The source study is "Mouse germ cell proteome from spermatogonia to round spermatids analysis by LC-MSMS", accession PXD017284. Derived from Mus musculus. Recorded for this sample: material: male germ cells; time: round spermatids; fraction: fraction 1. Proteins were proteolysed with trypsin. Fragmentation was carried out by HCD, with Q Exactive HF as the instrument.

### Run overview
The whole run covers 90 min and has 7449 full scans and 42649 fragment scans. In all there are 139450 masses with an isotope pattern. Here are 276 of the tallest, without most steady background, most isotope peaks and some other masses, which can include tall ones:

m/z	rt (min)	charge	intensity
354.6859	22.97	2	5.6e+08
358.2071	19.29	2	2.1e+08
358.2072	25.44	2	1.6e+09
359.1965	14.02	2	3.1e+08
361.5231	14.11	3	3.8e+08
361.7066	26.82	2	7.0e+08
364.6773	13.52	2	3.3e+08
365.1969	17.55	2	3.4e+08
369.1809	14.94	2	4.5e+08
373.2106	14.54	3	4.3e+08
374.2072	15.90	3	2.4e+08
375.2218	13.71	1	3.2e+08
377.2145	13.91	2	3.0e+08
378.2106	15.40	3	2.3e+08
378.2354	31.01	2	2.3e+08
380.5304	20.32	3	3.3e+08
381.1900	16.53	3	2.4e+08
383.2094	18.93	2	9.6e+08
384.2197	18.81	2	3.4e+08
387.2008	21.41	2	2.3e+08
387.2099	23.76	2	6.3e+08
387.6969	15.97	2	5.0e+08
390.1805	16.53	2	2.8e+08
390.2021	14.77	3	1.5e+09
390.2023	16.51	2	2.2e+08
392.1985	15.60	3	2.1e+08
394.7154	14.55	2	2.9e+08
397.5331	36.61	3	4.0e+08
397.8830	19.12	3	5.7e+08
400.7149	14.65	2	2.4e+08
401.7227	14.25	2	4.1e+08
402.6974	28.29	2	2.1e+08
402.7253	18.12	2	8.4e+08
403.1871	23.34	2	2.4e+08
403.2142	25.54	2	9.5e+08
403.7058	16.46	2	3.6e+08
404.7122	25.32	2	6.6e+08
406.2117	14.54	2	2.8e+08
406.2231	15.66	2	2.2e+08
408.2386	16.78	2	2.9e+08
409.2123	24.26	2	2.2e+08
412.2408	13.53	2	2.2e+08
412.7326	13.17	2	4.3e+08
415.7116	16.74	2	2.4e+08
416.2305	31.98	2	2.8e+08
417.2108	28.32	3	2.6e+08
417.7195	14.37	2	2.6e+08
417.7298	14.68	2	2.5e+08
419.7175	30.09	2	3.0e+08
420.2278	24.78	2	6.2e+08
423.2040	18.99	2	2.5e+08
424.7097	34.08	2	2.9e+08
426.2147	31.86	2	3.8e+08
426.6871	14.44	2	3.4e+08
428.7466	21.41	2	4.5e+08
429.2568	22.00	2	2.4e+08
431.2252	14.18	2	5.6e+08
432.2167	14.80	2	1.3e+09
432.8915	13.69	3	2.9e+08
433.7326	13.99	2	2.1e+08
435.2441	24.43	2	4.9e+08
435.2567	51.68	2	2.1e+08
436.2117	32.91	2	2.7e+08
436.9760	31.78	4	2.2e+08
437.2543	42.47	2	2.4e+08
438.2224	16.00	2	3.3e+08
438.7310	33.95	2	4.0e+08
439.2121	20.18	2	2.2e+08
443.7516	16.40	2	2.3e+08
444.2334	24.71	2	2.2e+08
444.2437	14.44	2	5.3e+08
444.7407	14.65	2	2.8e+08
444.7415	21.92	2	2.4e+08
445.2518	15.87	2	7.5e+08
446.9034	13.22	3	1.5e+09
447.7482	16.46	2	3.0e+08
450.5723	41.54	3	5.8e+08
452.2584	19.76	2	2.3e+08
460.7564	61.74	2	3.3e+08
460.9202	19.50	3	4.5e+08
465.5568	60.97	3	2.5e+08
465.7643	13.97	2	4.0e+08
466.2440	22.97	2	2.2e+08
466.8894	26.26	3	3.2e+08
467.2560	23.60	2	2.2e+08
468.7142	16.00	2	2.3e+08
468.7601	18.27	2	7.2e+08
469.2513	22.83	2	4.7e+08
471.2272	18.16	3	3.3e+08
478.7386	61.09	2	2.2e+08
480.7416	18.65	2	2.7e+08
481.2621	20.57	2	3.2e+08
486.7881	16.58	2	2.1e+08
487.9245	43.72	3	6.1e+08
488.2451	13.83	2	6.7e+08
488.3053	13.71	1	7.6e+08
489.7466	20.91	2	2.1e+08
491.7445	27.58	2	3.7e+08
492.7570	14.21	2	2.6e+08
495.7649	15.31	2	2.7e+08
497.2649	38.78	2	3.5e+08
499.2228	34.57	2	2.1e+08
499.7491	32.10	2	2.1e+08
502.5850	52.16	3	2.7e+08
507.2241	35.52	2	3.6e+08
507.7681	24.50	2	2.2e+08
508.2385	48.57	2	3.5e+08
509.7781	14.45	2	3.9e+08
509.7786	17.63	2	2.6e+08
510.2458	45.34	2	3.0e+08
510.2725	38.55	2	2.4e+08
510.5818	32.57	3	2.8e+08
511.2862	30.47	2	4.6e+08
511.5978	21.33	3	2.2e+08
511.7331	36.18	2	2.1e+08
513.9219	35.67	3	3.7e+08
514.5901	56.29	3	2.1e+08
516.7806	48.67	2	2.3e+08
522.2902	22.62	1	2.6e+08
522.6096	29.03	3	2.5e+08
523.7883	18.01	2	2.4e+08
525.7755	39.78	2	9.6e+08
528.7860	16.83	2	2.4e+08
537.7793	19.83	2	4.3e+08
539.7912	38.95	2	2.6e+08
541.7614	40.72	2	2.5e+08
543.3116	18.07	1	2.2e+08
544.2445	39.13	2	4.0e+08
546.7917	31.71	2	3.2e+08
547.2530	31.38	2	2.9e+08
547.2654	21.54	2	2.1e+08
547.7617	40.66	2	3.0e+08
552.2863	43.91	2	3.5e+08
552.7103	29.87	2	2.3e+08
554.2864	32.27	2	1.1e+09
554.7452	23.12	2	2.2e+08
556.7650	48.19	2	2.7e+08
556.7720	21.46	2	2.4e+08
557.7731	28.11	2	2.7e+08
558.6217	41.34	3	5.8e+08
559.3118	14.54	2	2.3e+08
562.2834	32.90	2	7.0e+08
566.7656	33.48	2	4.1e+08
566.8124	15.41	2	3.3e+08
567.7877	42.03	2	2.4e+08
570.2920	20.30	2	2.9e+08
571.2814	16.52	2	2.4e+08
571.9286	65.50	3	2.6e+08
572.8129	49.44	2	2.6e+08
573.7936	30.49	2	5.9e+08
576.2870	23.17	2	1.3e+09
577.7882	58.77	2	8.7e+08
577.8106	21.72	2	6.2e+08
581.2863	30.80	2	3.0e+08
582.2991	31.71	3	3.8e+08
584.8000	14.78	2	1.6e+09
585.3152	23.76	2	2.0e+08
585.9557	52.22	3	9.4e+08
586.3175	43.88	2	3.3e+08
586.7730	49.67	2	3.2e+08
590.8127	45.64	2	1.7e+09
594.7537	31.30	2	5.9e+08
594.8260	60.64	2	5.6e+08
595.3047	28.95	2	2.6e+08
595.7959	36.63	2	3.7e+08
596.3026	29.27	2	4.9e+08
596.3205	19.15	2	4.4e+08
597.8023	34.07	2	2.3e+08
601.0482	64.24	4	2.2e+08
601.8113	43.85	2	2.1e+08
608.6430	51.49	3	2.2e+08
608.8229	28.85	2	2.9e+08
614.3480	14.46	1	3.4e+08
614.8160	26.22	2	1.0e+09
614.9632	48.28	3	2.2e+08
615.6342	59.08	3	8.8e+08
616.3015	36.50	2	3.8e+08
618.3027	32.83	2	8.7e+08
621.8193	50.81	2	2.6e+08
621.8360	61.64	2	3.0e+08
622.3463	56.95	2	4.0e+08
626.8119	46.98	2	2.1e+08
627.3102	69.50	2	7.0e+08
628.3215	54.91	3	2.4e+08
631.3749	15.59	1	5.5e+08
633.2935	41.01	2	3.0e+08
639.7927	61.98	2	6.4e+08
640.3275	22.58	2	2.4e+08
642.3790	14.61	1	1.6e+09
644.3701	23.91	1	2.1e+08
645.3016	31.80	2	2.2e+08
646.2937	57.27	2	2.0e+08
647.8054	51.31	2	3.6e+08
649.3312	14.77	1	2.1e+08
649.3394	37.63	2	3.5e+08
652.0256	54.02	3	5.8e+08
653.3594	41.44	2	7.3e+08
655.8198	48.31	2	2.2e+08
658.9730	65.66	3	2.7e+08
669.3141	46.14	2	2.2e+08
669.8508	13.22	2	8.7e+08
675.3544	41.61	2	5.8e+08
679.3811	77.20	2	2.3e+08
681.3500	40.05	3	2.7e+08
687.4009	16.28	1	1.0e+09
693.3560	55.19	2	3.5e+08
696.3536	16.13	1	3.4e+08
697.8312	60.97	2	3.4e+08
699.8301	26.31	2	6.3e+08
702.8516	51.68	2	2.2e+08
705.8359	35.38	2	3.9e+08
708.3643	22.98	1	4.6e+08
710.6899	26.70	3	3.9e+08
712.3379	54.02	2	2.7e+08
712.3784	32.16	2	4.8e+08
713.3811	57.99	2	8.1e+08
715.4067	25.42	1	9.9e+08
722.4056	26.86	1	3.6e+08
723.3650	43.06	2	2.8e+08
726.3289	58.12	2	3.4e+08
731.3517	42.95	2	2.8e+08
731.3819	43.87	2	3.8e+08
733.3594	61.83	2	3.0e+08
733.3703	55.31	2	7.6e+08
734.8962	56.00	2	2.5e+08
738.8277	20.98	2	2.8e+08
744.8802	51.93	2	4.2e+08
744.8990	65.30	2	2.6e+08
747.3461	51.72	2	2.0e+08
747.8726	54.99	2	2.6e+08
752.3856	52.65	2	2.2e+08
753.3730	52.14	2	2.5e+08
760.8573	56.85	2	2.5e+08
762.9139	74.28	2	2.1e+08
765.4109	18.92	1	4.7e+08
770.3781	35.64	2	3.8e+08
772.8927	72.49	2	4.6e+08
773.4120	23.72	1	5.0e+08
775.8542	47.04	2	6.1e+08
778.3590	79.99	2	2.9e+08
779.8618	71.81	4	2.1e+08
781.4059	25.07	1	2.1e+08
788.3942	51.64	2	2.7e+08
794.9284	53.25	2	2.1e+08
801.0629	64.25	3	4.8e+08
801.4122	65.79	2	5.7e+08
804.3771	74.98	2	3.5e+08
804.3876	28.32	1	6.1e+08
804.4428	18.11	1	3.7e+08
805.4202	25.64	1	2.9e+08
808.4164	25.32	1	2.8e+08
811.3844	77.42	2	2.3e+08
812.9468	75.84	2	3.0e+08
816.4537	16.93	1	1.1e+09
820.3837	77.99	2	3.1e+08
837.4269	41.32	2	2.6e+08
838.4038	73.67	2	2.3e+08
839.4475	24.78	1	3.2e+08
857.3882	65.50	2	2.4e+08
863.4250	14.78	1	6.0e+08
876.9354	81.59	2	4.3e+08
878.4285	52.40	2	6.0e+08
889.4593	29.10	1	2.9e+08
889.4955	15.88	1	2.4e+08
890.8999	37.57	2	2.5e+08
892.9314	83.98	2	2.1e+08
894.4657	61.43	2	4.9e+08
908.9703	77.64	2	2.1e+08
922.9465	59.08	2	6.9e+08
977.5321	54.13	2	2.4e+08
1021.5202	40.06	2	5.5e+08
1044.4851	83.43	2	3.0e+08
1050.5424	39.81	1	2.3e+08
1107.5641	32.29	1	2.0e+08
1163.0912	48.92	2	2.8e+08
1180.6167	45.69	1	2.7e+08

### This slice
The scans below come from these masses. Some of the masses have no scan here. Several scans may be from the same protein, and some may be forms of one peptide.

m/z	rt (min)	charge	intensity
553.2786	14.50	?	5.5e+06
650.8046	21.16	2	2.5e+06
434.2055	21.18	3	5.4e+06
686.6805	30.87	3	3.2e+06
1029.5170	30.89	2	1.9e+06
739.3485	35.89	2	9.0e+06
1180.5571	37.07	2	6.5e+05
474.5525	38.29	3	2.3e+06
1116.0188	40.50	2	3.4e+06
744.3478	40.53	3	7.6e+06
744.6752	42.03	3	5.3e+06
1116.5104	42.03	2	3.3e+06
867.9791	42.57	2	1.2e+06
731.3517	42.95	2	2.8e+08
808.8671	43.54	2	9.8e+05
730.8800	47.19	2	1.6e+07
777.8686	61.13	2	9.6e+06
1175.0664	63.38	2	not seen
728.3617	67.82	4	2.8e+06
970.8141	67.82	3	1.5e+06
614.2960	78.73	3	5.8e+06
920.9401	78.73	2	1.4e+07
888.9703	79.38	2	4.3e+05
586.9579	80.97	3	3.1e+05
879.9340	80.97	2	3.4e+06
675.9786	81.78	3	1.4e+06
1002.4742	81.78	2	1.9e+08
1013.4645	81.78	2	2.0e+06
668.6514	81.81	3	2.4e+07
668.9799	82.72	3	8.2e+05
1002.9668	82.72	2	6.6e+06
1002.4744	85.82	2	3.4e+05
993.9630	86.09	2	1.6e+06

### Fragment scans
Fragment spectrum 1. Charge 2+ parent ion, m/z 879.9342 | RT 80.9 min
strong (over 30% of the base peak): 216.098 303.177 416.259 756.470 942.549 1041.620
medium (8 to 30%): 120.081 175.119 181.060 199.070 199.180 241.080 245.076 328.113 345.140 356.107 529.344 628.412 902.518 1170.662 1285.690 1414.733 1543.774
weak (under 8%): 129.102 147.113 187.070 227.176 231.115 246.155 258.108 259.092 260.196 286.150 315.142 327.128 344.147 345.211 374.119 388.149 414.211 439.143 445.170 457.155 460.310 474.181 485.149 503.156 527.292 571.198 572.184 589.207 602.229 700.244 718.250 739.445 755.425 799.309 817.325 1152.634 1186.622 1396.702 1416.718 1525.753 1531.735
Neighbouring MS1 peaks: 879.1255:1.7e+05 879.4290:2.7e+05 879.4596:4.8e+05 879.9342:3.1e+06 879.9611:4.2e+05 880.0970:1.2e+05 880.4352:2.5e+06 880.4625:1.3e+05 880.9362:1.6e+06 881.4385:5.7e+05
Candidate peptides:
* SQEEDEVWQVIIGAR: 99%
Protein: Diablo IAP-binding mitochondrial protein (Diablo, Q9JIQ3)
Peak assignments:
| m/z | ion |
|---|---|
| 175.119 | y1 |
| 246.155 | y2 |
| 303.177 | y3 |
| 416.259 | y4 |
| 529.344 | y5 |
| 628.412 | y6 |
| 756.470 | y7 |
| 942.549 | y8 |
| 1041.620 | y9 |
| 1170.662 | y10 |
| 1285.690 | y11 |
| 1414.733 | y12 |
| 1543.774 | y13 |
| 216.098 | b2 |
| 345.140 | b3 |
| 474.181 | b4 |
| 589.207 | b5 |
| 718.250 | b6 |
| 817.325 | b7 |
| 286.150 | y3-NH3 |
| 739.445 | y7-NH3 |
| 1525.753 | y13-H2O |
| 199.070 | b2-NH3 |
| 327.128 | b3-H2O |
| 328.113 | b3-NH3 |
| 457.155 | b4-NH3 |
| 571.198 | b5-H2O |
| 572.184 | b5-NH3 |
| 700.244 | b6-H2O |
| 799.309 | b7-H2O |
| 199.180 | internal II-CO |
| 227.176 | internal II |
| 241.080 | internal EE-H2O |
| 245.076 | internal ED |
| 258.108 | internal QE |
| 259.092 | internal EE |
| 315.142 | internal WQ |
| 344.147 | internal DEV |
| 356.107 | internal EED-H2O |
| 374.119 | internal EED |
| 414.211 | internal VWQ |

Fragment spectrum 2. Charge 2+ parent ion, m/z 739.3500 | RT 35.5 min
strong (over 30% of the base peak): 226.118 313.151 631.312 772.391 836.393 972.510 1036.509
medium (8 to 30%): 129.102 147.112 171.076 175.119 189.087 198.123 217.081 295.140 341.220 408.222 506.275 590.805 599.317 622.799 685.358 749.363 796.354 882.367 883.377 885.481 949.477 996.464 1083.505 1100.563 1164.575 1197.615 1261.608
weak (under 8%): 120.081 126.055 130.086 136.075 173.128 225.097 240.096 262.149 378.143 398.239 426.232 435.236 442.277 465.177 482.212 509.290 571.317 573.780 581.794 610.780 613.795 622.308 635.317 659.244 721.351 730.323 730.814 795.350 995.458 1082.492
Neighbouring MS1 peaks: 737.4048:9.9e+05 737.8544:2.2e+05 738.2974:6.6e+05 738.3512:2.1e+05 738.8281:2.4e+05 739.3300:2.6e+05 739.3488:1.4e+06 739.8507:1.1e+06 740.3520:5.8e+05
Candidate peptides:
* SEPQSLSNEALM[+15.9949]R: 99%
Protein: Diablo IAP-binding mitochondrial protein (Diablo, Q9JIQ3)
Peak assignments:
| m/z | ion |
|---|---|
| 175.119 | y1 |
| 435.236 | y3 |
| 506.275 | y4 |
| 635.317 | y5 |
| 749.363 | y6 |
| 836.393 | y7 |
| 949.477 | y8 |
| 1036.509 | y9 |
| 1164.575 | y10 |
| 1261.608 | y11 |
| 631.312 | y11++ |
| 217.081 | b2 |
| 442.277 | y4-CH4SO |
| 571.317 | y5-CH4SO |
| 685.358 | y6-CH4SO |
| 772.391 | y7-CH4SO |
| 885.481 | y8-CH4SO |
| 972.510 | y9-CH4SO |
| 1100.563 | y10-CH4SO |
| 573.780 | y10-H2O++ |
| 1197.615 | y11-CH4SO |
| 599.317 | y11-CH4SO++ |
| 622.308 | y11-H2O++ |
| 622.799 | y11-NH3++ |
| 189.087 | a2 |
| 295.140 | internal PQS-H2O |
| 313.151 | internal PQS |
| 426.232 | internal PQSL |

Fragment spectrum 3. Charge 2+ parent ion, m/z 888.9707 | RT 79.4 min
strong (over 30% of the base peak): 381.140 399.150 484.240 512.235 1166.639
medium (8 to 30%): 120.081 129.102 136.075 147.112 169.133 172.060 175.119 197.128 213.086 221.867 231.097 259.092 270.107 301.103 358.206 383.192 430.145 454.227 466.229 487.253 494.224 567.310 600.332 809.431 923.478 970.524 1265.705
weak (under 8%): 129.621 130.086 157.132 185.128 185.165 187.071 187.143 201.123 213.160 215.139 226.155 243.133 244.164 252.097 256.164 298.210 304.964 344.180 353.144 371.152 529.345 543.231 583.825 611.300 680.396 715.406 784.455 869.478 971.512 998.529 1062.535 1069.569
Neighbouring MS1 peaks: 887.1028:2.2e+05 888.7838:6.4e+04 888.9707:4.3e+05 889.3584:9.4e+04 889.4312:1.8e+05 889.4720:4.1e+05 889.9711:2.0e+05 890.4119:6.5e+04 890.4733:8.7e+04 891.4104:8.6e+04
Candidate peptides:
* [-17.0265]-QGTEIVPVGEALLENPK: 99%
Protein: Serine/threonine-protein kinase 35 (Stk35, Q80ZW0) (or a close relative)
Peak assignments:
| m/z | ion |
|---|---|
| 147.112 | y1 |
| 244.164 | y2 |
| 358.206 | y3 |
| 487.253 | y4 |
| 600.332 | y5 |
| 784.455 | y7 |
| 970.524 | y9 |
| 1166.639 | y11 |
| 583.825 | y11++ |
| 1265.705 | y12 |
| 270.107 | b3 |
| 399.150 | b4 |
| 512.235 | b5 |
| 611.300 | b6 |
| 129.102 | y1-H2O |
| 130.086 | y1-NH3 |
| 226.155 | y2-H2O |
| 252.097 | b3-H2O |
| 381.140 | b4-H2O |
| 494.224 | b5-H2O |
| 371.152 | a4 |
| 484.240 | a5 |
| 157.132 | internal AL-CO |
| 169.133 | internal VP-CO |
| 185.128 | internal AL |
| 185.165 | internal IV-CO |
| 187.071 | internal GE |
| 197.128 | internal VP |
| 213.086 | internal TE-H2O |
| 213.160 | internal IV |
| 215.139 | internal EI-CO |
| 231.097 | internal TE |
| 243.133 | internal EI |
| 298.210 | internal ALL |
| 344.180 | internal TEI |
| 383.192 | internal PVGE |
| 454.227 | internal LENP |
| 567.310 | internal PVGEAL |

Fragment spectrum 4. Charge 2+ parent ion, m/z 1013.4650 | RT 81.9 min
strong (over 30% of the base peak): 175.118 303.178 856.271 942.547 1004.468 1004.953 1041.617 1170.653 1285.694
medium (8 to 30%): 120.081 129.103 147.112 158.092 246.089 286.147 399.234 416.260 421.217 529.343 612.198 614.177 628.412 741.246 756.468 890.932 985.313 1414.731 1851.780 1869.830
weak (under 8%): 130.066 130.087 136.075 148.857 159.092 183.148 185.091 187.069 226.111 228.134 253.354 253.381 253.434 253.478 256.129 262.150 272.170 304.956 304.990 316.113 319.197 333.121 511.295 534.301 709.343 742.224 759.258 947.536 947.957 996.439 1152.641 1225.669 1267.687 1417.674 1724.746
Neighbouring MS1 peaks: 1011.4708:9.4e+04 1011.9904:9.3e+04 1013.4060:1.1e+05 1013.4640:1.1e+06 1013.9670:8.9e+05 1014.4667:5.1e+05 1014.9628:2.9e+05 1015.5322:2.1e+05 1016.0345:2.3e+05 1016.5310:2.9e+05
Against scan 1, this peptide measures about 267.06 Da heavier. Shared peaks include that scan's y5, y6, y7, y8, y9, y10, y11 and y12. Shifted by that mass: that scan's b3 to 612.198 (b5 here), b4 to 741.246 (b6 here), b5 to 856.271 (b7 here), b6 to 985.313 (b8 here).
Candidate peptides:
* MNSQEEDEVWQVIIGAR and a sodium ion in place of a proton (+21.982 Da), position not fixed by the fragments: 90%
Protein: Diablo IAP-binding mitochondrial protein (Diablo, Q9JIQ3)
Peak assignments:
| m/z | ion |
|---|---|
| 175.118 | y1 |
| 303.178 | y3 |
| 416.260 | y4 |
| 529.343 | y5 |
| 628.412 | y6 |
| 756.468 | y7 |
| 942.547 | y8 |
| 1041.617 | y9 |
| 1170.653 | y10 |
| 1285.694 | y11 |
| 1414.731 | y12 |
| 890.932 | y15++ |
| 246.089 | b2 |
| 333.121 | b3 |
| 612.198 | b5 |
| 741.246 | b6 |
| 856.271 | b7 |
| 985.313 | b8 |
| 158.092 | y1-NH3 |
| 286.147 | y3-NH3 |
| 399.234 | y4-NH3 |
| 1152.641 | y10-H2O |
| 1004.468 | precursor-H2O++ |
| 1004.953 | precursor-NH3++ |
| 228.134 | internal QV |
| 159.092 | imm(W) |

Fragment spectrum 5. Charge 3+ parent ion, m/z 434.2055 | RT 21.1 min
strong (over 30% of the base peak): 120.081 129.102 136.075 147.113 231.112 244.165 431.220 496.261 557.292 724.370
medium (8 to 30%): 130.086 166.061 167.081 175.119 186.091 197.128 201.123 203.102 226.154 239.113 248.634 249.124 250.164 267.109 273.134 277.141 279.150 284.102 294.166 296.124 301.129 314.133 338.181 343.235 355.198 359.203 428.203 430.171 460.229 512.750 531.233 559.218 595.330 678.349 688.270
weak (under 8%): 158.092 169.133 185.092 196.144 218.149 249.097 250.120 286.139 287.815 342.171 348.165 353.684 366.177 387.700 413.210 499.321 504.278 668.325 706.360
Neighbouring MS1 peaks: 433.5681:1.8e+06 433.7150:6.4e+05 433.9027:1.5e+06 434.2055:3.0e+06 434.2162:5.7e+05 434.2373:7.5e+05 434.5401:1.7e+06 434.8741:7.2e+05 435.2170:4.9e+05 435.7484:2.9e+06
Candidate peptides:
* EFYHEVHRPS: 99%
Protein: Pre-mRNA-processing-splicing factor 8 (Prpf8, Q99PV0)
Peak assignments:
| m/z | ion |
|---|---|
| 203.102 | y2 |
| 359.203 | y3 |
| 496.261 | y4 |
| 248.634 | y4++ |
| 595.330 | y5 |
| 724.370 | y6 |
| 431.220 | y7++ |
| 287.815 | y7+++ |
| 512.750 | y8++ |
| 342.171 | y8+++ |
| 185.092 | y2-H2O |
| 706.360 | y6-H2O |
| 353.684 | y6-H2O++ |
| 688.270 | b5-H2O |
| 249.124 | a2 |
| 428.203 | precursor-H2O+++ |
| 239.113 | internal HE-CO |
| 249.097 | internal HE-H2O |
| 267.109 | internal HE |
| 273.134 | internal YH-CO |
| 294.166 | internal HR |
| 301.129 | internal YH |
| 348.165 | internal HEV-H2O |
| 366.177 | internal HEV |
| 430.171 | internal YHE |
| 120.081 | imm(F) |
| 136.075 | imm(Y) |

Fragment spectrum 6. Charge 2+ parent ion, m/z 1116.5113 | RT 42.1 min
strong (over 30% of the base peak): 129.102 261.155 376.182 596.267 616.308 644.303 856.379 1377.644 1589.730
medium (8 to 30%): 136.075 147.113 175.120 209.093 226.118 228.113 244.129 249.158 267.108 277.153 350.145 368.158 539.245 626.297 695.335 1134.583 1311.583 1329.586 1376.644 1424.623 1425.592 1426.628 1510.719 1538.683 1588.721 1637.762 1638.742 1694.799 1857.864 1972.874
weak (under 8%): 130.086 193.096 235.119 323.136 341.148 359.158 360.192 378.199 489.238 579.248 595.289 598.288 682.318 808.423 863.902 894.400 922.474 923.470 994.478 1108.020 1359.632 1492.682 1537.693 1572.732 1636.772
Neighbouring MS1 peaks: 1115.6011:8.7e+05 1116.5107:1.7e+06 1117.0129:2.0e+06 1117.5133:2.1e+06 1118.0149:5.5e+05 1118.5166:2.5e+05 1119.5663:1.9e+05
Candidate peptides:
* YLTEHPDPNNENIVGYN[+0.9840]NK: 98%
Protein: Pre-mRNA-processing-splicing factor 8 (Prpf8, Q99PV0)
Peak assignments:
| m/z | ion |
|---|---|
| 147.113 | y1 |
| 261.155 | y2 |
| 376.182 | y3 |
| 539.245 | y4 |
| 596.267 | y5 |
| 695.335 | y6 |
| 808.423 | y7 |
| 1376.644 | y12 |
| 1588.721 | y14 |
| 277.153 | b2 |
| 378.199 | b3 |
| 644.303 | b5 |
| 856.379 | b7 |
| 1537.693 | b13 |
| 1636.772 | b14 |
| 129.102 | y1-H2O |
| 130.086 | y1-NH3 |
| 244.129 | y2-NH3 |
| 359.158 | y3-NH3 |
| 360.192 | b3-H2O |
| 489.238 | b4-H2O |
| 626.297 | b5-H2O |
| 249.158 | a2 |
| 616.308 | a5 |
| 235.119 | internal HP |
| 267.108 | internal EH |
| 350.145 | internal HPD |
| 368.158 | internal TEH |
| 682.318 | internal PNNENI |
| 136.075 | imm(Y) |
| 1377.644 | y12 isotope |

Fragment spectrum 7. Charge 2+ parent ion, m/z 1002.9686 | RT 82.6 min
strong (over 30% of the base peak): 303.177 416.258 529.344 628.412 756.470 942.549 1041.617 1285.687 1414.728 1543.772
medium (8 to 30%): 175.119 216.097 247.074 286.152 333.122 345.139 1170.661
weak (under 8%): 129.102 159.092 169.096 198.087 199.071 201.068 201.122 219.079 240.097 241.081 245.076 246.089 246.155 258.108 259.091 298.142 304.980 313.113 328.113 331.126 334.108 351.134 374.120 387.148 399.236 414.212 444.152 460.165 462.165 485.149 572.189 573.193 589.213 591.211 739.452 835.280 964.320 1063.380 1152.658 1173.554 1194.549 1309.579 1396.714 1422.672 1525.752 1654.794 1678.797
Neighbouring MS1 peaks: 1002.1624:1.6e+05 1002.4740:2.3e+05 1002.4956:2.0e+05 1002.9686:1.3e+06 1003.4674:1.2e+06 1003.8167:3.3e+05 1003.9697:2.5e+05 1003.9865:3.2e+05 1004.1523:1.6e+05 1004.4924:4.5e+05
Relative to scan 4, the neutral mass is about 20.99 Da lighter. Recurring here: that scan's y5, y6, y7, y8, y9, y10, y11 and y12. Moved by the same mass: that scan's b5 to 591.211, b7 to 835.280, b8 to 964.320.
Candidate peptides:
* MN[+0.9840]SQEEDEVWQVIIGAR: 98%
Protein: Diablo IAP-binding mitochondrial protein (Diablo, Q9JIQ3)
Peak assignments:
| m/z | ion |
|---|---|
| 175.119 | y1 |
| 246.155 | y2 |
| 303.177 | y3 |
| 416.258 | y4 |
| 529.344 | y5 |
| 628.412 | y6 |
| 756.470 | y7 |
| 942.549 | y8 |
| 1041.617 | y9 |
| 1170.661 | y10 |
| 1285.687 | y11 |
| 1414.728 | y12 |
| 1543.772 | y13 |
| 247.074 | b2 |
| 334.108 | b3 |
| 462.165 | b4 |
| 591.211 | b5 |
| 835.280 | b7 |
| 964.320 | b8 |
| 1063.380 | b9 |
| 286.152 | y3-NH3 |
| 399.236 | y4-NH3 |
| 1152.658 | y10-H2O |
| 1396.714 | y12-H2O |
| 1525.752 | y13-H2O |
| 1654.794 | y14-NH3 |
| 444.152 | b4-H2O |
| 573.193 | b5-H2O |
| 219.079 | a2 |
| 198.087 | internal SQ-H2O |
| 216.097 | internal SQ |
| 240.097 | internal QE-H2O |
| 241.081 | internal EE-H2O |
| 245.076 | internal ED |
| 258.108 | internal QE |
| 259.091 | internal EE |
| 313.113 | internal N[+0.9840]SQ-H2O |
| 331.126 | internal N[+0.9840]SQ |
| 345.139 | internal SQE |
| 374.120 | internal EED |
| 387.148 | internal QEE |
| 414.212 | internal VWQ |
| 460.165 | internal N[+0.9840]SQE |
| 159.092 | imm(W) |

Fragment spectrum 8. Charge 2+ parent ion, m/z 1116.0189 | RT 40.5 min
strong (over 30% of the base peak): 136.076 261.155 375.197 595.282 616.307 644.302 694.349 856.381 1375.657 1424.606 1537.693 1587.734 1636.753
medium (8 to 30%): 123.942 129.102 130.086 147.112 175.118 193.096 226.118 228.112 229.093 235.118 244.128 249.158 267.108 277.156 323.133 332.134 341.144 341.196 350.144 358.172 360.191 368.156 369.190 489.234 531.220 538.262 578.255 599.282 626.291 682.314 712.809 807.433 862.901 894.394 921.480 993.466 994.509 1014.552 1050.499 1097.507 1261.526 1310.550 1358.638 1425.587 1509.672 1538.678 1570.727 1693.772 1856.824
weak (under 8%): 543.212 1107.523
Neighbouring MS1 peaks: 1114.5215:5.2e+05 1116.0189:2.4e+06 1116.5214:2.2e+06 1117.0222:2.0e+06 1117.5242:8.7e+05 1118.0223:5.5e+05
Relative to scan 6, the neutral mass is about 0.98 Da lighter. Recurring here: scan 6's b2, b5, b7, b13, b14, y1 and y2. Shifted by that mass: scan 6's y3 to 375.197, y4 to 538.262, y5 to 595.282, y6 to 694.349, y7 to 807.433.
Candidate peptides:
* YLTEHPDPNNENIVGYNNK: 99%
Protein: Pre-mRNA-processing-splicing factor 8 (Prpf8, Q99PV0)
Peak assignments:
| m/z | ion |
|---|---|
| 147.112 | y1 |
| 261.155 | y2 |
| 375.197 | y3 |
| 538.262 | y4 |
| 595.282 | y5 |
| 694.349 | y6 |
| 807.433 | y7 |
| 921.480 | y8 |
| 1375.657 | y12 |
| 1587.734 | y14 |
| 862.901 | y15++ |
| 277.156 | b2 |
| 644.302 | b5 |
| 856.381 | b7 |
| 1310.550 | b11 |
| 1424.606 | b12 |
| 712.809 | b12++ |
| 1537.693 | b13 |
| 1636.753 | b14 |
| 1693.772 | b15 |
| 1856.824 | b16 |
| 129.102 | y1-H2O |
| 130.086 | y1-NH3 |
| 244.128 | y2-NH3 |
| 358.172 | y3-NH3 |
| 578.255 | y5-NH3 |
| 1358.638 | y12-NH3 |
| 360.191 | b3-H2O |
| 489.234 | b4-H2O |
| 626.291 | b5-H2O |
| 249.158 | a2 |
| 616.307 | a5 |
| 229.093 | internal NN |
| 235.118 | internal HP |
| 267.108 | internal EH |
| 350.144 | internal HPD |
| 368.156 | internal TEH |
| 682.314 | internal PNNENI |
| 136.076 | imm(Y) |

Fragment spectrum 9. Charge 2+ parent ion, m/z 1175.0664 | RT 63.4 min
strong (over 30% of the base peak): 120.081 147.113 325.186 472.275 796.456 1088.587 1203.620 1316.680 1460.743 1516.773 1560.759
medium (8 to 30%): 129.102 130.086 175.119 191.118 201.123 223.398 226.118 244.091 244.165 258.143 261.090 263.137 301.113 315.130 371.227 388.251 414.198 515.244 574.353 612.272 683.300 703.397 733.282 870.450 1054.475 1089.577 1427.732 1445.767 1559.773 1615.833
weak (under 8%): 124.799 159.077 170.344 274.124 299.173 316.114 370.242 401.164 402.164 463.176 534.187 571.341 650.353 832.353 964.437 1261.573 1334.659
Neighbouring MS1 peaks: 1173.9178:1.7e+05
Candidate peptides: unidentified

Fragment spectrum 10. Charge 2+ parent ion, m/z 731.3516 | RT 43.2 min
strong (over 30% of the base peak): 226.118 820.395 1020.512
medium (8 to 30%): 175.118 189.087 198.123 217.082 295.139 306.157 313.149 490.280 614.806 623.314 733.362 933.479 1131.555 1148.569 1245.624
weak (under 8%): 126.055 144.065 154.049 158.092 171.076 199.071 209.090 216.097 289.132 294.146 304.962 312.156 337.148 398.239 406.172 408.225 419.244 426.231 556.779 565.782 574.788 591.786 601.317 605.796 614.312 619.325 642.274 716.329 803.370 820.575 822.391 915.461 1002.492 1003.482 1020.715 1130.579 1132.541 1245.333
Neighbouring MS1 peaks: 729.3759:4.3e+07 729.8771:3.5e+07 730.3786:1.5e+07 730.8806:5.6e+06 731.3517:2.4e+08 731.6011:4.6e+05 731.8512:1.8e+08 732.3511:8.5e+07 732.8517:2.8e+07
Relative to scan 2, the neutral mass is about 16.00 Da lighter. Shared peaks include scan 2's b2 and y1. Shifted by that mass: that scan's y3 to 419.244, y4 to 490.280, y5 to 619.325, y6 to 733.362, y7 to 820.395.
Candidate peptides:
* SEPQSLSNEALMR: 99%
Protein: Diablo IAP-binding mitochondrial protein (Diablo, Q9JIQ3)
Peak assignments:
| m/z | ion |
|---|---|
| 175.118 | y1 |
| 306.157 | y2 |
| 419.244 | y3 |
| 490.280 | y4 |
| 619.325 | y5 |
| 733.362 | y6 |
| 820.395 | y7 |
| 933.479 | y8 |
| 1020.512 | y9 |
| 1148.569 | y10 |
| 574.788 | y10++ |
| 1245.624 | y11 |
| 623.314 | y11++ |
| 217.082 | b2 |
| 158.092 | y1-NH3 |
| 289.132 | y2-NH3 |
| 601.317 | y5-H2O |
| 803.370 | y7-NH3 |
| 915.461 | y8-H2O |
| 1002.492 | y9-H2O |
| 1003.482 | y9-NH3 |
| 565.782 | y10-H2O++ |
| 614.312 | y11-H2O++ |
| 614.806 | y11-NH3++ |
| 199.071 | b2-H2O |
| 189.087 | a2 |
| 198.123 | internal PQ-CO |
| 216.097 | internal QS |
| 226.118 | internal PQ |
| 295.139 | internal PQS-H2O |
| 313.149 | internal PQS |
| 426.231 | internal PQSL |

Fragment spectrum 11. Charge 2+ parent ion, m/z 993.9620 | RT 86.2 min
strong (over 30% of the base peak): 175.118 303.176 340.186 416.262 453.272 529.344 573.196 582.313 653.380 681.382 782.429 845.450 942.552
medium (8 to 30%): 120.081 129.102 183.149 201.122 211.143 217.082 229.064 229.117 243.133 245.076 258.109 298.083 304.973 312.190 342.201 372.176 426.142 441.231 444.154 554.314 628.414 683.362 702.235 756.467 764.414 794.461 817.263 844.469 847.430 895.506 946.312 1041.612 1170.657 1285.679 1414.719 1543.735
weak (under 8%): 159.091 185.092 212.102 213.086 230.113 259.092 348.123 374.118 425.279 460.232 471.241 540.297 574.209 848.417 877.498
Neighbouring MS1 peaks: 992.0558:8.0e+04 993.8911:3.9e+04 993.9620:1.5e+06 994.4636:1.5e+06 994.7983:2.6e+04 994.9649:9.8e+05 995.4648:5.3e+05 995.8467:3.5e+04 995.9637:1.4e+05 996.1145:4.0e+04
Relative to scan 7, this peptide measures about 18.01 Da lighter. Shared peaks include that scan's y5, y6, y7, y8, y9, y10, y11 and y12. Moved by the same mass: that scan's b2 to 229.064, b4 to 444.154, b5 to 573.196, b7 to 817.263, b8 to 946.312.
Candidate peptides:
* MN[-17.0265]SQEEDEVWQVIIGAR: 70%
Protein: Diablo IAP-binding mitochondrial protein (Diablo, Q9JIQ3), if the peptide is right
Peak assignments:
| m/z | ion |
|---|---|
| 175.118 | y1 |
| 303.176 | y3 |
| 416.262 | y4 |
| 529.344 | y5 |
| 628.414 | y6 |
| 756.467 | y7 |
| 942.552 | y8 |
| 1041.612 | y9 |
| 1170.657 | y10 |
| 1285.679 | y11 |
| 1414.719 | y12 |
| 229.064 | b2 |
| 444.154 | b4 |
| 573.196 | b5 |
| 702.235 | b6 |
| 817.263 | b7 |
| 946.312 | b8 |
| 298.083 | b3-H2O |
| 426.142 | b4-H2O |
| 374.118 | internal EED |
| 159.091 | imm(W) |

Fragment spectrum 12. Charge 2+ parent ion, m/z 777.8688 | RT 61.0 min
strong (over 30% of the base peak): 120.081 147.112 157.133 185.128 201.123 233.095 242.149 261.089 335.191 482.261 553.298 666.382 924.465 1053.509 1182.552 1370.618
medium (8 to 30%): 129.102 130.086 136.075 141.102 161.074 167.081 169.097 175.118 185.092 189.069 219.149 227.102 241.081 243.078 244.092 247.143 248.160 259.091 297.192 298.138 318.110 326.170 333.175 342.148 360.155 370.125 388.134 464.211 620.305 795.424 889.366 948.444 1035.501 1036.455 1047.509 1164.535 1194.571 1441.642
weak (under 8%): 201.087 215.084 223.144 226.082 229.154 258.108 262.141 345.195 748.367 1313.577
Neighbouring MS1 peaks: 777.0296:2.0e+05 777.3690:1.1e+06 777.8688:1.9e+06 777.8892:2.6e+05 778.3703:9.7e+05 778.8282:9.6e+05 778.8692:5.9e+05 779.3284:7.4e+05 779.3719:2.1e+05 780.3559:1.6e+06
Candidate peptides:
* LAGMEEEELAFSTK: 99%
Protein: General transcription and DNA repair factor IIH helicase/translocase subunit XPB (Ercc3, P49135)
Peak assignments:
| m/z | ion |
|---|---|
| 147.112 | y1 |
| 248.160 | y2 |
| 335.191 | y3 |
| 482.261 | y4 |
| 553.298 | y5 |
| 666.382 | y6 |
| 795.424 | y7 |
| 924.465 | y8 |
| 1053.509 | y9 |
| 1182.552 | y10 |
| 1370.618 | y12 |
| 1441.642 | y13 |
| 185.128 | b2 |
| 242.149 | b3 |
| 889.366 | b8 |
| 129.102 | y1-H2O |
| 130.086 | y1-NH3 |
| 1035.501 | y9-H2O |
| 1164.535 | y10-H2O |
| 157.133 | a2 |
| 161.074 | internal GM-CO |
| 189.069 | internal GM |
| 233.095 | internal ME-CO |
| 241.081 | internal EE-H2O |
| 243.078 | internal ME-H2O |
| 259.091 | internal EE |
| 261.089 | internal ME |
| 318.110 | internal GME |
| 370.125 | internal EEE-H2O |
| 388.134 | internal EEE |
| 120.081 | imm(F) |

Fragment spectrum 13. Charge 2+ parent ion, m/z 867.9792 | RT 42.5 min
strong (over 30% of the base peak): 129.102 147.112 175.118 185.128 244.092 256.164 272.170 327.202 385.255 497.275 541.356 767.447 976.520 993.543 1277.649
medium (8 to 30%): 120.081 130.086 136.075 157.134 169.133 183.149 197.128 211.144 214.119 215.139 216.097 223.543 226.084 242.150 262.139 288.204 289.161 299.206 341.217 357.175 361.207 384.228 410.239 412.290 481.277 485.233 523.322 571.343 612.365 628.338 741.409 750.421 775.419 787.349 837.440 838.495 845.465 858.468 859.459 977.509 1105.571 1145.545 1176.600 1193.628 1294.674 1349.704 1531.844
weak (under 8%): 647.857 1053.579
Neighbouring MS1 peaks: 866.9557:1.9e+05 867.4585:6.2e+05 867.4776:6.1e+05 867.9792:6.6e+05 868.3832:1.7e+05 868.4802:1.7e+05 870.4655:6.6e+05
Candidate peptides:
* LAAALTAEPEPERPLR selected as M+1: 99%
Protein: Adenylyltransferase and sulfurtransferase MOCS3 (Mocs3, A2BDX3)
Peak assignments:
| m/z | ion |
|---|---|
| 175.118 | y1 |
| 288.204 | y2 |
| 385.255 | y3 |
| 541.356 | y4 |
| 767.447 | y6 |
| 993.543 | y8 |
| 497.275 | y8++ |
| 1294.674 | y11 |
| 775.419 | y14++ |
| 185.128 | b2 |
| 256.164 | b3 |
| 327.202 | b4 |
| 612.365 | b7 |
| 741.409 | b8 |
| 1349.704 | b13 |
| 750.421 | y6-NH3 |
| 976.520 | y8-NH3 |
| 1105.571 | y9-NH3 |
| 1176.600 | y10-NH3 |
| 1277.649 | y11-NH3 |
| 523.322 | b6-H2O |
| 157.134 | a2 |
| 299.206 | a4 |
| 858.468 | precursor-H2O++ |
| 183.149 | internal PL-CO |
| 197.128 | internal LT-H2O |
| 211.144 | internal PL |
| 214.119 | internal AAA |
| 215.139 | internal LT |

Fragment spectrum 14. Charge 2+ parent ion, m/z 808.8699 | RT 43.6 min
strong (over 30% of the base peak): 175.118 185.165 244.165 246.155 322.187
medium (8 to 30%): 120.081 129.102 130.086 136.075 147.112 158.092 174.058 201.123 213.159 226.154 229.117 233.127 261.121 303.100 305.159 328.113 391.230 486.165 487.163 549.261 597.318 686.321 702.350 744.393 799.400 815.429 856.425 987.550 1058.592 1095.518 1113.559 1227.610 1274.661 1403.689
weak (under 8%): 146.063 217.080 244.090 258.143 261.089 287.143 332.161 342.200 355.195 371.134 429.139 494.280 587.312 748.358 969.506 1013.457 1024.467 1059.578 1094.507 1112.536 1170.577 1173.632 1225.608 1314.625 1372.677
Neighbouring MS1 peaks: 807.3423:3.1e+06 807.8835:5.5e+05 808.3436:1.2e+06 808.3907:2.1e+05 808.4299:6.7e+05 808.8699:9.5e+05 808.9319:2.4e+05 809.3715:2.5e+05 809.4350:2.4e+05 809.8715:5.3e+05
Candidate peptides:
* [+42.0106]-MESGGGSLGLHTSDAR: 99%
Protein: Zinc finger protein 711 (Znf711, A2ANX9)
Peak assignments:
| m/z | ion |
|---|---|
| 175.118 | y1 |
| 246.155 | y2 |
| 549.261 | y5 |
| 686.321 | y6 |
| 799.400 | y7 |
| 856.425 | y8 |
| 969.506 | y9 |
| 1113.559 | y11 |
| 1170.577 | y12 |
| 1227.610 | y13 |
| 1314.625 | y14 |
| 174.058 | b1 |
| 303.100 | b2 |
| 158.092 | y1-NH3 |
| 429.139 | b4-H2O |
| 486.165 | b5-H2O |
| 146.063 | a1 |
| 258.143 | internal GSL |
Apparently also in the isolation window: LVESEAPEKEIFPK, 2+, precursor 808.43. Ions: y1 147.112, b2 213.159, y2 244.165, b3 342.200, y3 391.230, y8 987.550, y9 1058.592, y11 1274.661

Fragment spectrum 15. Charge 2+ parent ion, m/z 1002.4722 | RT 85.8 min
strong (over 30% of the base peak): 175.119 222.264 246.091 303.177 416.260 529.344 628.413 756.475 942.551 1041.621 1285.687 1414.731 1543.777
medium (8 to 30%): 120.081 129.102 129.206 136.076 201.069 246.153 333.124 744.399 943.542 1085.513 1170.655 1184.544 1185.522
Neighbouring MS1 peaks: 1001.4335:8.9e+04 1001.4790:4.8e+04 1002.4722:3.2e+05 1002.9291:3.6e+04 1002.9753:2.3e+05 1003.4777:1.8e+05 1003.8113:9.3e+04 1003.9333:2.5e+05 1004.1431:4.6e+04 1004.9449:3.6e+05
Relative to scan 7, the neutral mass is about 0.99 Da lighter. Recurring here: scan 7's y6, y7, y8, y9, y10, y11, y12 and y13. Moved by the same mass: that scan's b3 to 333.124.
Candidate peptides:
* MNSQEEDEVWQVIIGAR: 99%
Protein: Diablo IAP-binding mitochondrial protein (Diablo, Q9JIQ3)
Peak assignments:
| m/z | ion |
|---|---|
| 175.119 | y1 |
| 246.153 | y2 |
| 303.177 | y3 |
| 416.260 | y4 |
| 529.344 | y5 |
| 628.413 | y6 |
| 756.475 | y7 |
| 942.551 | y8 |
| 1041.621 | y9 |
| 1170.655 | y10 |
| 1285.687 | y11 |
| 1414.731 | y12 |
| 1543.777 | y13 |
| 246.091 | b2 |
| 333.124 | b3 |

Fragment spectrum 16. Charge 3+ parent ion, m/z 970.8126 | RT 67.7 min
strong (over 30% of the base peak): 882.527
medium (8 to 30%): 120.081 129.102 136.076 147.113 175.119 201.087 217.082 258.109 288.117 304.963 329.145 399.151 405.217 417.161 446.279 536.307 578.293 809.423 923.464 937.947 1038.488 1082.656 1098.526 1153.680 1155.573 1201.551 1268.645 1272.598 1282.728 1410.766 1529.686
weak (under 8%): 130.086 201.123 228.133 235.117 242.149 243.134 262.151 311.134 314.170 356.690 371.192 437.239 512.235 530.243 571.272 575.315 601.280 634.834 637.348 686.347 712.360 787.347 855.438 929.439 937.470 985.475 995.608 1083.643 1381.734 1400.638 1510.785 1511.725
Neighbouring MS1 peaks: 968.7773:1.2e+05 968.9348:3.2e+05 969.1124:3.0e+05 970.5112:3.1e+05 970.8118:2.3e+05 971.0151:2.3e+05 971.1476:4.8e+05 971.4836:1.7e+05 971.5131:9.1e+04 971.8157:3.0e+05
Candidate peptides:
* LNQSQREELGLIEQAYDNPHEALSR: 99%
Protein: Pre-mRNA-processing-splicing factor 8 (Prpf8, Q99PV0)
Peak assignments:
| m/z | ion |
|---|---|
| 175.119 | y1 |
| 262.151 | y2 |
| 446.279 | y4 |
| 575.315 | y5 |
| 712.360 | y6 |
| 356.690 | y6++ |
| 809.423 | y7 |
| 405.217 | y7++ |
| 923.464 | y8 |
| 1038.488 | y9 |
| 1201.551 | y10 |
| 601.280 | y10++ |
| 1272.598 | y11 |
| 1400.638 | y12 |
| 1529.686 | y13 |
| 228.133 | b2 |
| 985.475 | b8 |
| 1155.573 | b10 |
| 578.293 | b10++ |
| 1268.645 | b11 |
| 634.834 | b11++ |
| 1381.734 | b12 |
| 1510.785 | b13 |
| 855.438 | b15++ |
| 311.134 | internal EQA-H2O |
| 314.170 | internal EAL |
| 329.145 | internal EQA |
| 371.192 | internal IEQ |
| 136.076 | imm(Y) |

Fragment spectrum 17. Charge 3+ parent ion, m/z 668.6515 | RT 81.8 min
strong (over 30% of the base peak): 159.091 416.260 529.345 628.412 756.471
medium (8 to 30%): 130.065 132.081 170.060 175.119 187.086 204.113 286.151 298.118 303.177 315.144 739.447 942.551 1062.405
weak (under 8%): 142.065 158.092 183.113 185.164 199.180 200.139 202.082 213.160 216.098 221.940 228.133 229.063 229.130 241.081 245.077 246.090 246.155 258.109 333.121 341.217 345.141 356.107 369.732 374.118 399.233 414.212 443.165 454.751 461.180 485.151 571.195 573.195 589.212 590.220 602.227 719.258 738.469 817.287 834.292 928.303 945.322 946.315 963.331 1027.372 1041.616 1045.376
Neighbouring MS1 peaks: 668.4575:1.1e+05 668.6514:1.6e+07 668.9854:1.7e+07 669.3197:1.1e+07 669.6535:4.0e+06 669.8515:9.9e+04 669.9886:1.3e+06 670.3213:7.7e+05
The same neutral mass as scan 15, at another charge, but 4 min earlier. The peaks in common include that scan's y2, y3, y4, y5, y6, y7, y8 and y9.
Candidate peptides:
* MNSQEEDEVWQVIIGAR: 99%
Protein: Diablo IAP-binding mitochondrial protein (Diablo, Q9JIQ3)
Peak assignments:
| m/z | ion |
|---|---|
| 175.119 | y1 |
| 246.155 | y2 |
| 303.177 | y3 |
| 416.260 | y4 |
| 529.345 | y5 |
| 628.412 | y6 |
| 756.471 | y7 |
| 942.551 | y8 |
| 1041.616 | y9 |
| 246.090 | b2 |
| 333.121 | b3 |
| 461.180 | b4 |
| 590.220 | b5 |
| 719.258 | b6 |
| 834.292 | b7 |
| 963.331 | b8 |
| 1062.405 | b9 |
| 158.092 | y1-NH3 |
| 229.130 | y2-NH3 |
| 286.151 | y3-NH3 |
| 399.233 | y4-NH3 |
| 739.447 | y7-NH3 |
| 229.063 | b2-NH3 |
| 443.165 | b4-H2O |
| 573.195 | b5-NH3 |
| 945.322 | b8-H2O |
| 946.315 | b8-NH3 |
| 1045.376 | b9-NH3 |
| 185.164 | internal VI-CO |
| 200.139 | internal QV-CO |
| 202.082 | internal NS |
| 213.160 | internal VI |
| 216.098 | internal SQ |
| 228.133 | internal QV |
| 245.077 | internal ED |
| 258.109 | internal QE |
| 315.144 | internal WQ |
| 341.217 | internal QVI |
| 345.141 | internal SQE |
| 356.107 | internal EED-H2O |
| 374.118 | internal EED |
| 414.212 | internal VWQ |
| 159.091 | imm(W) |

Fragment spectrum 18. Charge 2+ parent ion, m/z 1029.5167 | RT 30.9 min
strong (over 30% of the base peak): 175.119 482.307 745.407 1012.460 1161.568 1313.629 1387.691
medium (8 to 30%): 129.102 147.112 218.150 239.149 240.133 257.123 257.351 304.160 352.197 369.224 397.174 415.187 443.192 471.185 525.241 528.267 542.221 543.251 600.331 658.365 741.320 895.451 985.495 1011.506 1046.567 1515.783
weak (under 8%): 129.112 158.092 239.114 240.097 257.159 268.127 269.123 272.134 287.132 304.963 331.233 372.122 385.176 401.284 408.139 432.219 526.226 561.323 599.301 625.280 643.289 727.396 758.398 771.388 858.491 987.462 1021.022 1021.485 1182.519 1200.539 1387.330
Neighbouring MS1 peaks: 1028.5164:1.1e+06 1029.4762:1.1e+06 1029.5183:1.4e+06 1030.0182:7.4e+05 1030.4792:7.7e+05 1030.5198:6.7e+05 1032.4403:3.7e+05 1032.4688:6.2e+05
Candidate peptides:
* ASQQQKPEDSTIPSTELAK: 99%
Protein: 26S proteasome non-ATPase regulatory subunit 8 (Psmd8, Q9CX56)
Peak assignments:
| m/z | ion |
|---|---|
| 147.112 | y1 |
| 218.150 | y2 |
| 331.233 | y3 |
| 561.323 | y5 |
| 745.407 | y7 |
| 858.491 | y8 |
| 1046.567 | y10 |
| 1387.691 | y13 |
| 1515.783 | y14 |
| 758.398 | y14++ |
| 287.132 | b3 |
| 415.187 | b4 |
| 543.251 | b5 |
| 1012.460 | b9 |
| 1200.539 | b11 |
| 1313.629 | b12 |
| 129.102 | y1-H2O |
| 727.396 | y7-H2O |
| 985.495 | y18-NH3++ |
| 269.123 | b3-H2O |
| 525.241 | b5-H2O |
| 526.226 | b5-NH3 |
| 257.123 | internal QQ |
| 257.159 | internal QK |
| 528.267 | internal PSTEL |
| 599.301 | internal PSTELA |
| 643.289 | internal PEDSTI |

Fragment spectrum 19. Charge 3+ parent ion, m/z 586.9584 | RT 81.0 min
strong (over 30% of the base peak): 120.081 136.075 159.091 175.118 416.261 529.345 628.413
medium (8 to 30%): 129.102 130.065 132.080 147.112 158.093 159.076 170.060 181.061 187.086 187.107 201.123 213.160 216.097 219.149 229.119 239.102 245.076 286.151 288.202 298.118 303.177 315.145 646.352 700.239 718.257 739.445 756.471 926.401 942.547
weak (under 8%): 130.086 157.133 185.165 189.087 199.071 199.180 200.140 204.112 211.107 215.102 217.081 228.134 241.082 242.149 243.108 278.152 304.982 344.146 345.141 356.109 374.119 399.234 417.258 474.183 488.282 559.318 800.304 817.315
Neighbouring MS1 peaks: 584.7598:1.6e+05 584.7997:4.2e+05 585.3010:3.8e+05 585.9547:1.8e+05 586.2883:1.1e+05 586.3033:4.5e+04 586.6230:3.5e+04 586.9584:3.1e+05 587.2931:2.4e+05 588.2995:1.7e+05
The same neutral mass as scan 1, in a different charge state and at about the same time. Recurring here: scan 1's b7, y1, y3, y4, y5, y6, y7 and y8.
Candidate peptides:
* SQEEDEVWQVIIGAR: 99%
Protein: Diablo IAP-binding mitochondrial protein (Diablo, Q9JIQ3)
Peak assignments:
| m/z | ion |
|---|---|
| 175.118 | y1 |
| 303.177 | y3 |
| 416.261 | y4 |
| 529.345 | y5 |
| 628.413 | y6 |
| 756.471 | y7 |
| 942.547 | y8 |
| 216.097 | b2 |
| 345.141 | b3 |
| 474.183 | b4 |
| 718.257 | b6 |
| 817.315 | b7 |
| 158.093 | y1-NH3 |
| 286.151 | y3-NH3 |
| 399.234 | y4-NH3 |
| 739.445 | y7-NH3 |
| 199.071 | b2-NH3 |
| 700.239 | b6-H2O |
| 185.165 | internal VI-CO |
| 200.140 | internal QV-CO |
| 201.123 | internal EV-CO |
| 211.107 | internal EV-H2O |
| 213.160 | internal VI |
| 217.081 | internal ED-CO |
| 228.134 | internal QV |
| 229.119 | internal EV |
| 242.149 | internal IGA |
| 245.076 | internal ED |
| 315.145 | internal WQ |
| 344.146 | internal DEV |
| 356.109 | internal EED-H2O |
| 374.119 | internal EED |
| 159.091 | imm(W) |

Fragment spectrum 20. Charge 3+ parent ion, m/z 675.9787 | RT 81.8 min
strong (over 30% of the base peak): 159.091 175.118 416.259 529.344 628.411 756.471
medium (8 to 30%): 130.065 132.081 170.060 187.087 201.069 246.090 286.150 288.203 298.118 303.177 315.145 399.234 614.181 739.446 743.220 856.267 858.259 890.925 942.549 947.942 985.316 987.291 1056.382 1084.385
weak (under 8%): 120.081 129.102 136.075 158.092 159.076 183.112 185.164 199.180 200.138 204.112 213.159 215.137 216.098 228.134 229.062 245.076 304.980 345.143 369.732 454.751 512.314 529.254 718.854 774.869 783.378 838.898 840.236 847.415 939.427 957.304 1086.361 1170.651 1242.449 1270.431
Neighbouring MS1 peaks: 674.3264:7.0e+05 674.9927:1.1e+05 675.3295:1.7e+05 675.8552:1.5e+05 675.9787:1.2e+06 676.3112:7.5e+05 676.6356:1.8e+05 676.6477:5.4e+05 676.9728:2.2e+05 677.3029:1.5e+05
Same neutral mass as scan 4, at another charge and at about the same time. A modification may sit on another residue here, which would move the fragments between the two sites. Recurring here: scan 4's y3, y4, y5, y6, y7, y8, y10 and y15++.
Candidate peptides:
* MNSQEEDEVWQVIIGAR and a sodium ion in place of a proton (+21.982 Da), position not fixed by the fragments: 90%
Protein: Diablo IAP-binding mitochondrial protein (Diablo, Q9JIQ3)
Peak assignments:
| m/z | ion |
|---|---|
| 175.118 | y1 |
| 303.177 | y3 |
| 416.259 | y4 |
| 529.344 | y5 |
| 628.411 | y6 |
| 756.471 | y7 |
| 942.549 | y8 |
| 1170.651 | y10 |
| 718.854 | y12++ |
| 783.378 | y13++ |
| 847.415 | y14++ |
| 890.925 | y15++ |
| 947.942 | y16++ |
| 246.090 | b2 |
| 856.267 | b7 |
| 985.316 | b8 |
| 1084.385 | b9 |
| 158.092 | y1-NH3 |
| 286.150 | y3-NH3 |
| 399.234 | y4-NH3 |
| 512.314 | y5-NH3 |
| 739.446 | y7-NH3 |
| 774.869 | y13-NH3++ |
| 838.898 | y14-NH3++ |
| 939.427 | y16-NH3++ |
| 229.062 | b2-NH3 |
| 1056.382 | a9 |
| 185.164 | internal VI-CO |
| 200.138 | internal QV-CO |
| 213.159 | internal VI |
| 216.098 | internal SQ |
| 228.134 | internal QV |
| 315.145 | internal WQ |
| 159.091 | imm(W) |

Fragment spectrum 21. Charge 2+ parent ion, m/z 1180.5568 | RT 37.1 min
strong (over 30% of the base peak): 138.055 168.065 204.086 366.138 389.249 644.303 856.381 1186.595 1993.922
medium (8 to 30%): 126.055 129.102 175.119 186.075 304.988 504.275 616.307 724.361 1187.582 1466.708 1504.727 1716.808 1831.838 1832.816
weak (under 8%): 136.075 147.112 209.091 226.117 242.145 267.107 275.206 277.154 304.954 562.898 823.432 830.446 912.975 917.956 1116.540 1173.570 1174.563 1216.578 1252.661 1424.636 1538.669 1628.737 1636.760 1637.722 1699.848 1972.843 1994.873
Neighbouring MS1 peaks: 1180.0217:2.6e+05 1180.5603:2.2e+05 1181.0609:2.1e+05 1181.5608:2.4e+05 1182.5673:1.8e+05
Relative to scan 6, this peptide measures about 128.09 Da heavier. The peaks in common include scan 6's b2, b5, b7, b14 and y1. Moved by the same mass: that scan's y2 to 389.249 (y3 here), y3 to 504.275 (y4 here), y5 to 724.361 (y6 here), y6 to 823.432 (y7 here), y12 to 1504.727 (y13 here).
Candidate peptides:
* YLTEHPDPNNENIVGYN[+0.9840]NKK: 95%
Protein: Pre-mRNA-processing-splicing factor 8 (Prpf8, Q99PV0)
Peak assignments:
| m/z | ion |
|---|---|
| 147.112 | y1 |
| 275.206 | y2 |
| 389.249 | y3 |
| 504.275 | y4 |
| 724.361 | y6 |
| 823.432 | y7 |
| 1504.727 | y13 |
| 1716.808 | y15 |
| 277.154 | b2 |
| 644.303 | b5 |
| 856.381 | b7 |
| 1636.760 | b14 |
| 129.102 | y1-H2O |
| 616.307 | a5 |
| 136.075 | imm(Y) |

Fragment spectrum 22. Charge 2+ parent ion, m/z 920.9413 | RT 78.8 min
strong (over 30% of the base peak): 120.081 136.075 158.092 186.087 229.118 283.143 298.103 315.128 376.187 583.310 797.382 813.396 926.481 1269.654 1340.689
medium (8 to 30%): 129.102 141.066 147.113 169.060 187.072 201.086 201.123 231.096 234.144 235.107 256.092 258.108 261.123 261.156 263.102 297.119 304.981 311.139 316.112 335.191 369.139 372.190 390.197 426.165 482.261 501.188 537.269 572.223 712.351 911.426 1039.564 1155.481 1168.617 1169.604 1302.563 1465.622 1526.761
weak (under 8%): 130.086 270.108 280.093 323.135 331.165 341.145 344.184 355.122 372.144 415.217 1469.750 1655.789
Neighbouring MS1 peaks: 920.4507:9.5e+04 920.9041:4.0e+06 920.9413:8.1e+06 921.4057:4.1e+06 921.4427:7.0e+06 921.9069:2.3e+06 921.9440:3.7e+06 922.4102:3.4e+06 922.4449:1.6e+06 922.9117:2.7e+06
Candidate peptides:
* NAEGEATELITETFTSK: 99%
Protein: General transcription and DNA repair factor IIH helicase/translocase subunit XPB (Ercc3, P49135)
Peak assignments:
| m/z | ion |
|---|---|
| 147.113 | y1 |
| 234.144 | y2 |
| 335.191 | y3 |
| 482.261 | y4 |
| 583.310 | y5 |
| 712.351 | y6 |
| 813.396 | y7 |
| 926.481 | y8 |
| 1039.564 | y9 |
| 1168.617 | y10 |
| 1269.654 | y11 |
| 1340.689 | y12 |
| 1469.750 | y13 |
| 1526.761 | y14 |
| 1655.789 | y15 |
| 186.087 | b2 |
| 315.128 | b3 |
| 372.144 | b4 |
| 501.188 | b5 |
| 572.223 | b6 |
| 129.102 | y1-H2O |
| 130.086 | y1-NH3 |
| 169.060 | b2-NH3 |
| 297.119 | b3-H2O |
| 298.103 | b3-NH3 |
| 355.122 | b4-NH3 |
| 158.092 | a2 |
| 187.072 | internal EG |
| 201.086 | internal AE |
| 231.096 | internal TE |
| 258.108 | internal AEG |
| 316.112 | internal EGE |
| 344.184 | internal TEL |
| 415.217 | internal ATEL |
| 120.081 | imm(F) |
Apparently also in the isolation window: IDFYFDENPYFENK, 2+, precursor 920.90. Ions: b2 229.118, y2 261.156, b3 376.187, y3 390.197, y4 537.269, y6 797.382, y7 911.426, y10 1302.563, y11 1465.622

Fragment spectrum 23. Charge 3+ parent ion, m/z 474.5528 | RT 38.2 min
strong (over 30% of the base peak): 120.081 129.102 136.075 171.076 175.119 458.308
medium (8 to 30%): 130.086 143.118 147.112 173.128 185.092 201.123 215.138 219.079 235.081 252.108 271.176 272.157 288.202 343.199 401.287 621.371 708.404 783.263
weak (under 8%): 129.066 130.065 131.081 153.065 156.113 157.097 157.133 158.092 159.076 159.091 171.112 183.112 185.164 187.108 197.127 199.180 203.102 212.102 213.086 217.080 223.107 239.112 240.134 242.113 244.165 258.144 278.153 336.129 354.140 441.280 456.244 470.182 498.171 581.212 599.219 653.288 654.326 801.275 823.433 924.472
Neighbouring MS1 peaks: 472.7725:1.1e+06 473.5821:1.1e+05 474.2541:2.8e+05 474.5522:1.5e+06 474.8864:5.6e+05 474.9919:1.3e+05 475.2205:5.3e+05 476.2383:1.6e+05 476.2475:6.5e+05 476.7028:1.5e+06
Candidate peptides:
* DMNHTN[+0.9840]SYGIIR: 99%
Protein: Pre-mRNA-processing-splicing factor 8 (Prpf8, Q99PV0)
Peak assignments:
| m/z | ion |
|---|---|
| 175.119 | y1 |
| 288.202 | y2 |
| 401.287 | y3 |
| 458.308 | y4 |
| 621.371 | y5 |
| 708.404 | y6 |
| 823.433 | y7 |
| 924.472 | y8 |
| 498.171 | b4 |
| 599.219 | b5 |
| 801.275 | b7 |
| 158.092 | y1-NH3 |
| 271.176 | y2-NH3 |
| 441.280 | y4-NH3 |
| 581.212 | b5-H2O |
| 783.263 | b7-H2O |
| 219.079 | a2 |
| 470.182 | a4 |
| 143.118 | internal GI-CO |
| 171.112 | internal GI |
| 217.080 | internal TN[+0.9840] |
| 239.112 | internal HT |
| 252.108 | internal NH |
| 336.129 | internal HTN[+0.9840]-H2O |
| 354.140 | internal HTN[+0.9840] |
| 136.075 | imm(Y) |

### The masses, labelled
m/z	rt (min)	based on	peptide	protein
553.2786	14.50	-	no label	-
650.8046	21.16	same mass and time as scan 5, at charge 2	EFYHEVHRPS	Prpf8
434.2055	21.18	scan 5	EFYHEVHRPS	Prpf8
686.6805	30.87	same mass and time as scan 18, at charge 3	ASQQQKPEDSTIPSTELAK	Psmd8
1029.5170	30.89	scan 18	ASQQQKPEDSTIPSTELAK	Psmd8
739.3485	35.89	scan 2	SEPQSLSNEALM[+15.9949]R	Diablo
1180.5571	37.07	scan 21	YLTEHPDPNNENIVGYN[+0.9840]NKK	Prpf8
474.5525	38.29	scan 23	DMNHTN[+0.9840]SYGIIR	Prpf8
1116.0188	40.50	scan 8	YLTEHPDPNNENIVGYNNK	Prpf8
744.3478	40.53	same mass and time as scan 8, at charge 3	YLTEHPDPNNENIVGYNNK	Prpf8
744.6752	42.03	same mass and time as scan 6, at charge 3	YLTEHPDPNNENIVGYN[+0.9840]NK	Prpf8
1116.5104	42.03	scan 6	YLTEHPDPNNENIVGYN[+0.9840]NK	Prpf8
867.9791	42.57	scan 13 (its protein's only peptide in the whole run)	LAAALTAEPEPERPLR selected as M+1	Mocs3 (rests on one peptide)
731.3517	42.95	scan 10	SEPQSLSNEALMR	Diablo
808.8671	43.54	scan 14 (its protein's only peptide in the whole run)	[+42.0106]-MESGGGSLGLHTSDAR	Znf711 (rests on one peptide)
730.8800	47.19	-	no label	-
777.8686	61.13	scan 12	LAGMEEEELAFSTK	Ercc3
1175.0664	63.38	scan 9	no label	-
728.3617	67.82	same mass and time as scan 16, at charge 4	LNQSQREELGLIEQAYDNPHEALSR	Prpf8
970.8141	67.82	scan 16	LNQSQREELGLIEQAYDNPHEALSR	Prpf8
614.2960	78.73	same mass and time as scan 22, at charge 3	NAEGEATELITETFTSK	Ercc3
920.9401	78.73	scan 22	NAEGEATELITETFTSK	Ercc3
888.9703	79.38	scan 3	[-17.0265]-QGTEIVPVGEALLENPK	Stk35 (or a close relative)
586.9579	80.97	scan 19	SQEEDEVWQVIIGAR	Diablo
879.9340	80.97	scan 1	SQEEDEVWQVIIGAR	Diablo
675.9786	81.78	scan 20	MNSQEEDEVWQVIIGAR with a sodium ion in place of a proton (+21.982 Da); the site is not settled	Diablo
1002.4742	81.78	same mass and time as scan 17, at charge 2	MNSQEEDEVWQVIIGAR	Diablo
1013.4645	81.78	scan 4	MNSQEEDEVWQVIIGAR plus a sodium ion in place of a proton (+21.982 Da), site not determined	Diablo
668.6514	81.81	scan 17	MNSQEEDEVWQVIIGAR	Diablo
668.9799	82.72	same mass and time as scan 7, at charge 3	MN[+0.9840]SQEEDEVWQVIIGAR	Diablo
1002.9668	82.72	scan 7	MN[+0.9840]SQEEDEVWQVIIGAR	Diablo
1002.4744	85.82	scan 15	MNSQEEDEVWQVIIGAR	Diablo
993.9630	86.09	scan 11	MN[-17.0265]SQEEDEVWQVIIGAR (uncertain)	Diablo, if the peptide is right

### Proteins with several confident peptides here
- Scans 1, 2, 4, 7, 10, 15, 17, 19 and 20: 3 peptides of Diablo IAP-binding mitochondrial protein (Diablo, Q9JIQ3). These scans cover residues 61-73 and 122-138 of its 237 residues. Scan 11 may belong here too.
- Scans 5, 6, 8, 16, 21 and 23: 5 peptides of Pre-mRNA-processing-splicing factor 8 (Prpf8, Q99PV0). These scans cover residues 856-880, 1021-1032, 1113-1132 and 2303-2312 of its 2335 residues.
- Scans 12 and 22: 2 peptides of General transcription and DNA repair factor IIH helicase/translocase subunit XPB (Ercc3, P49135). These scans cover residues 201-217 and 694-707 of its 783 residues.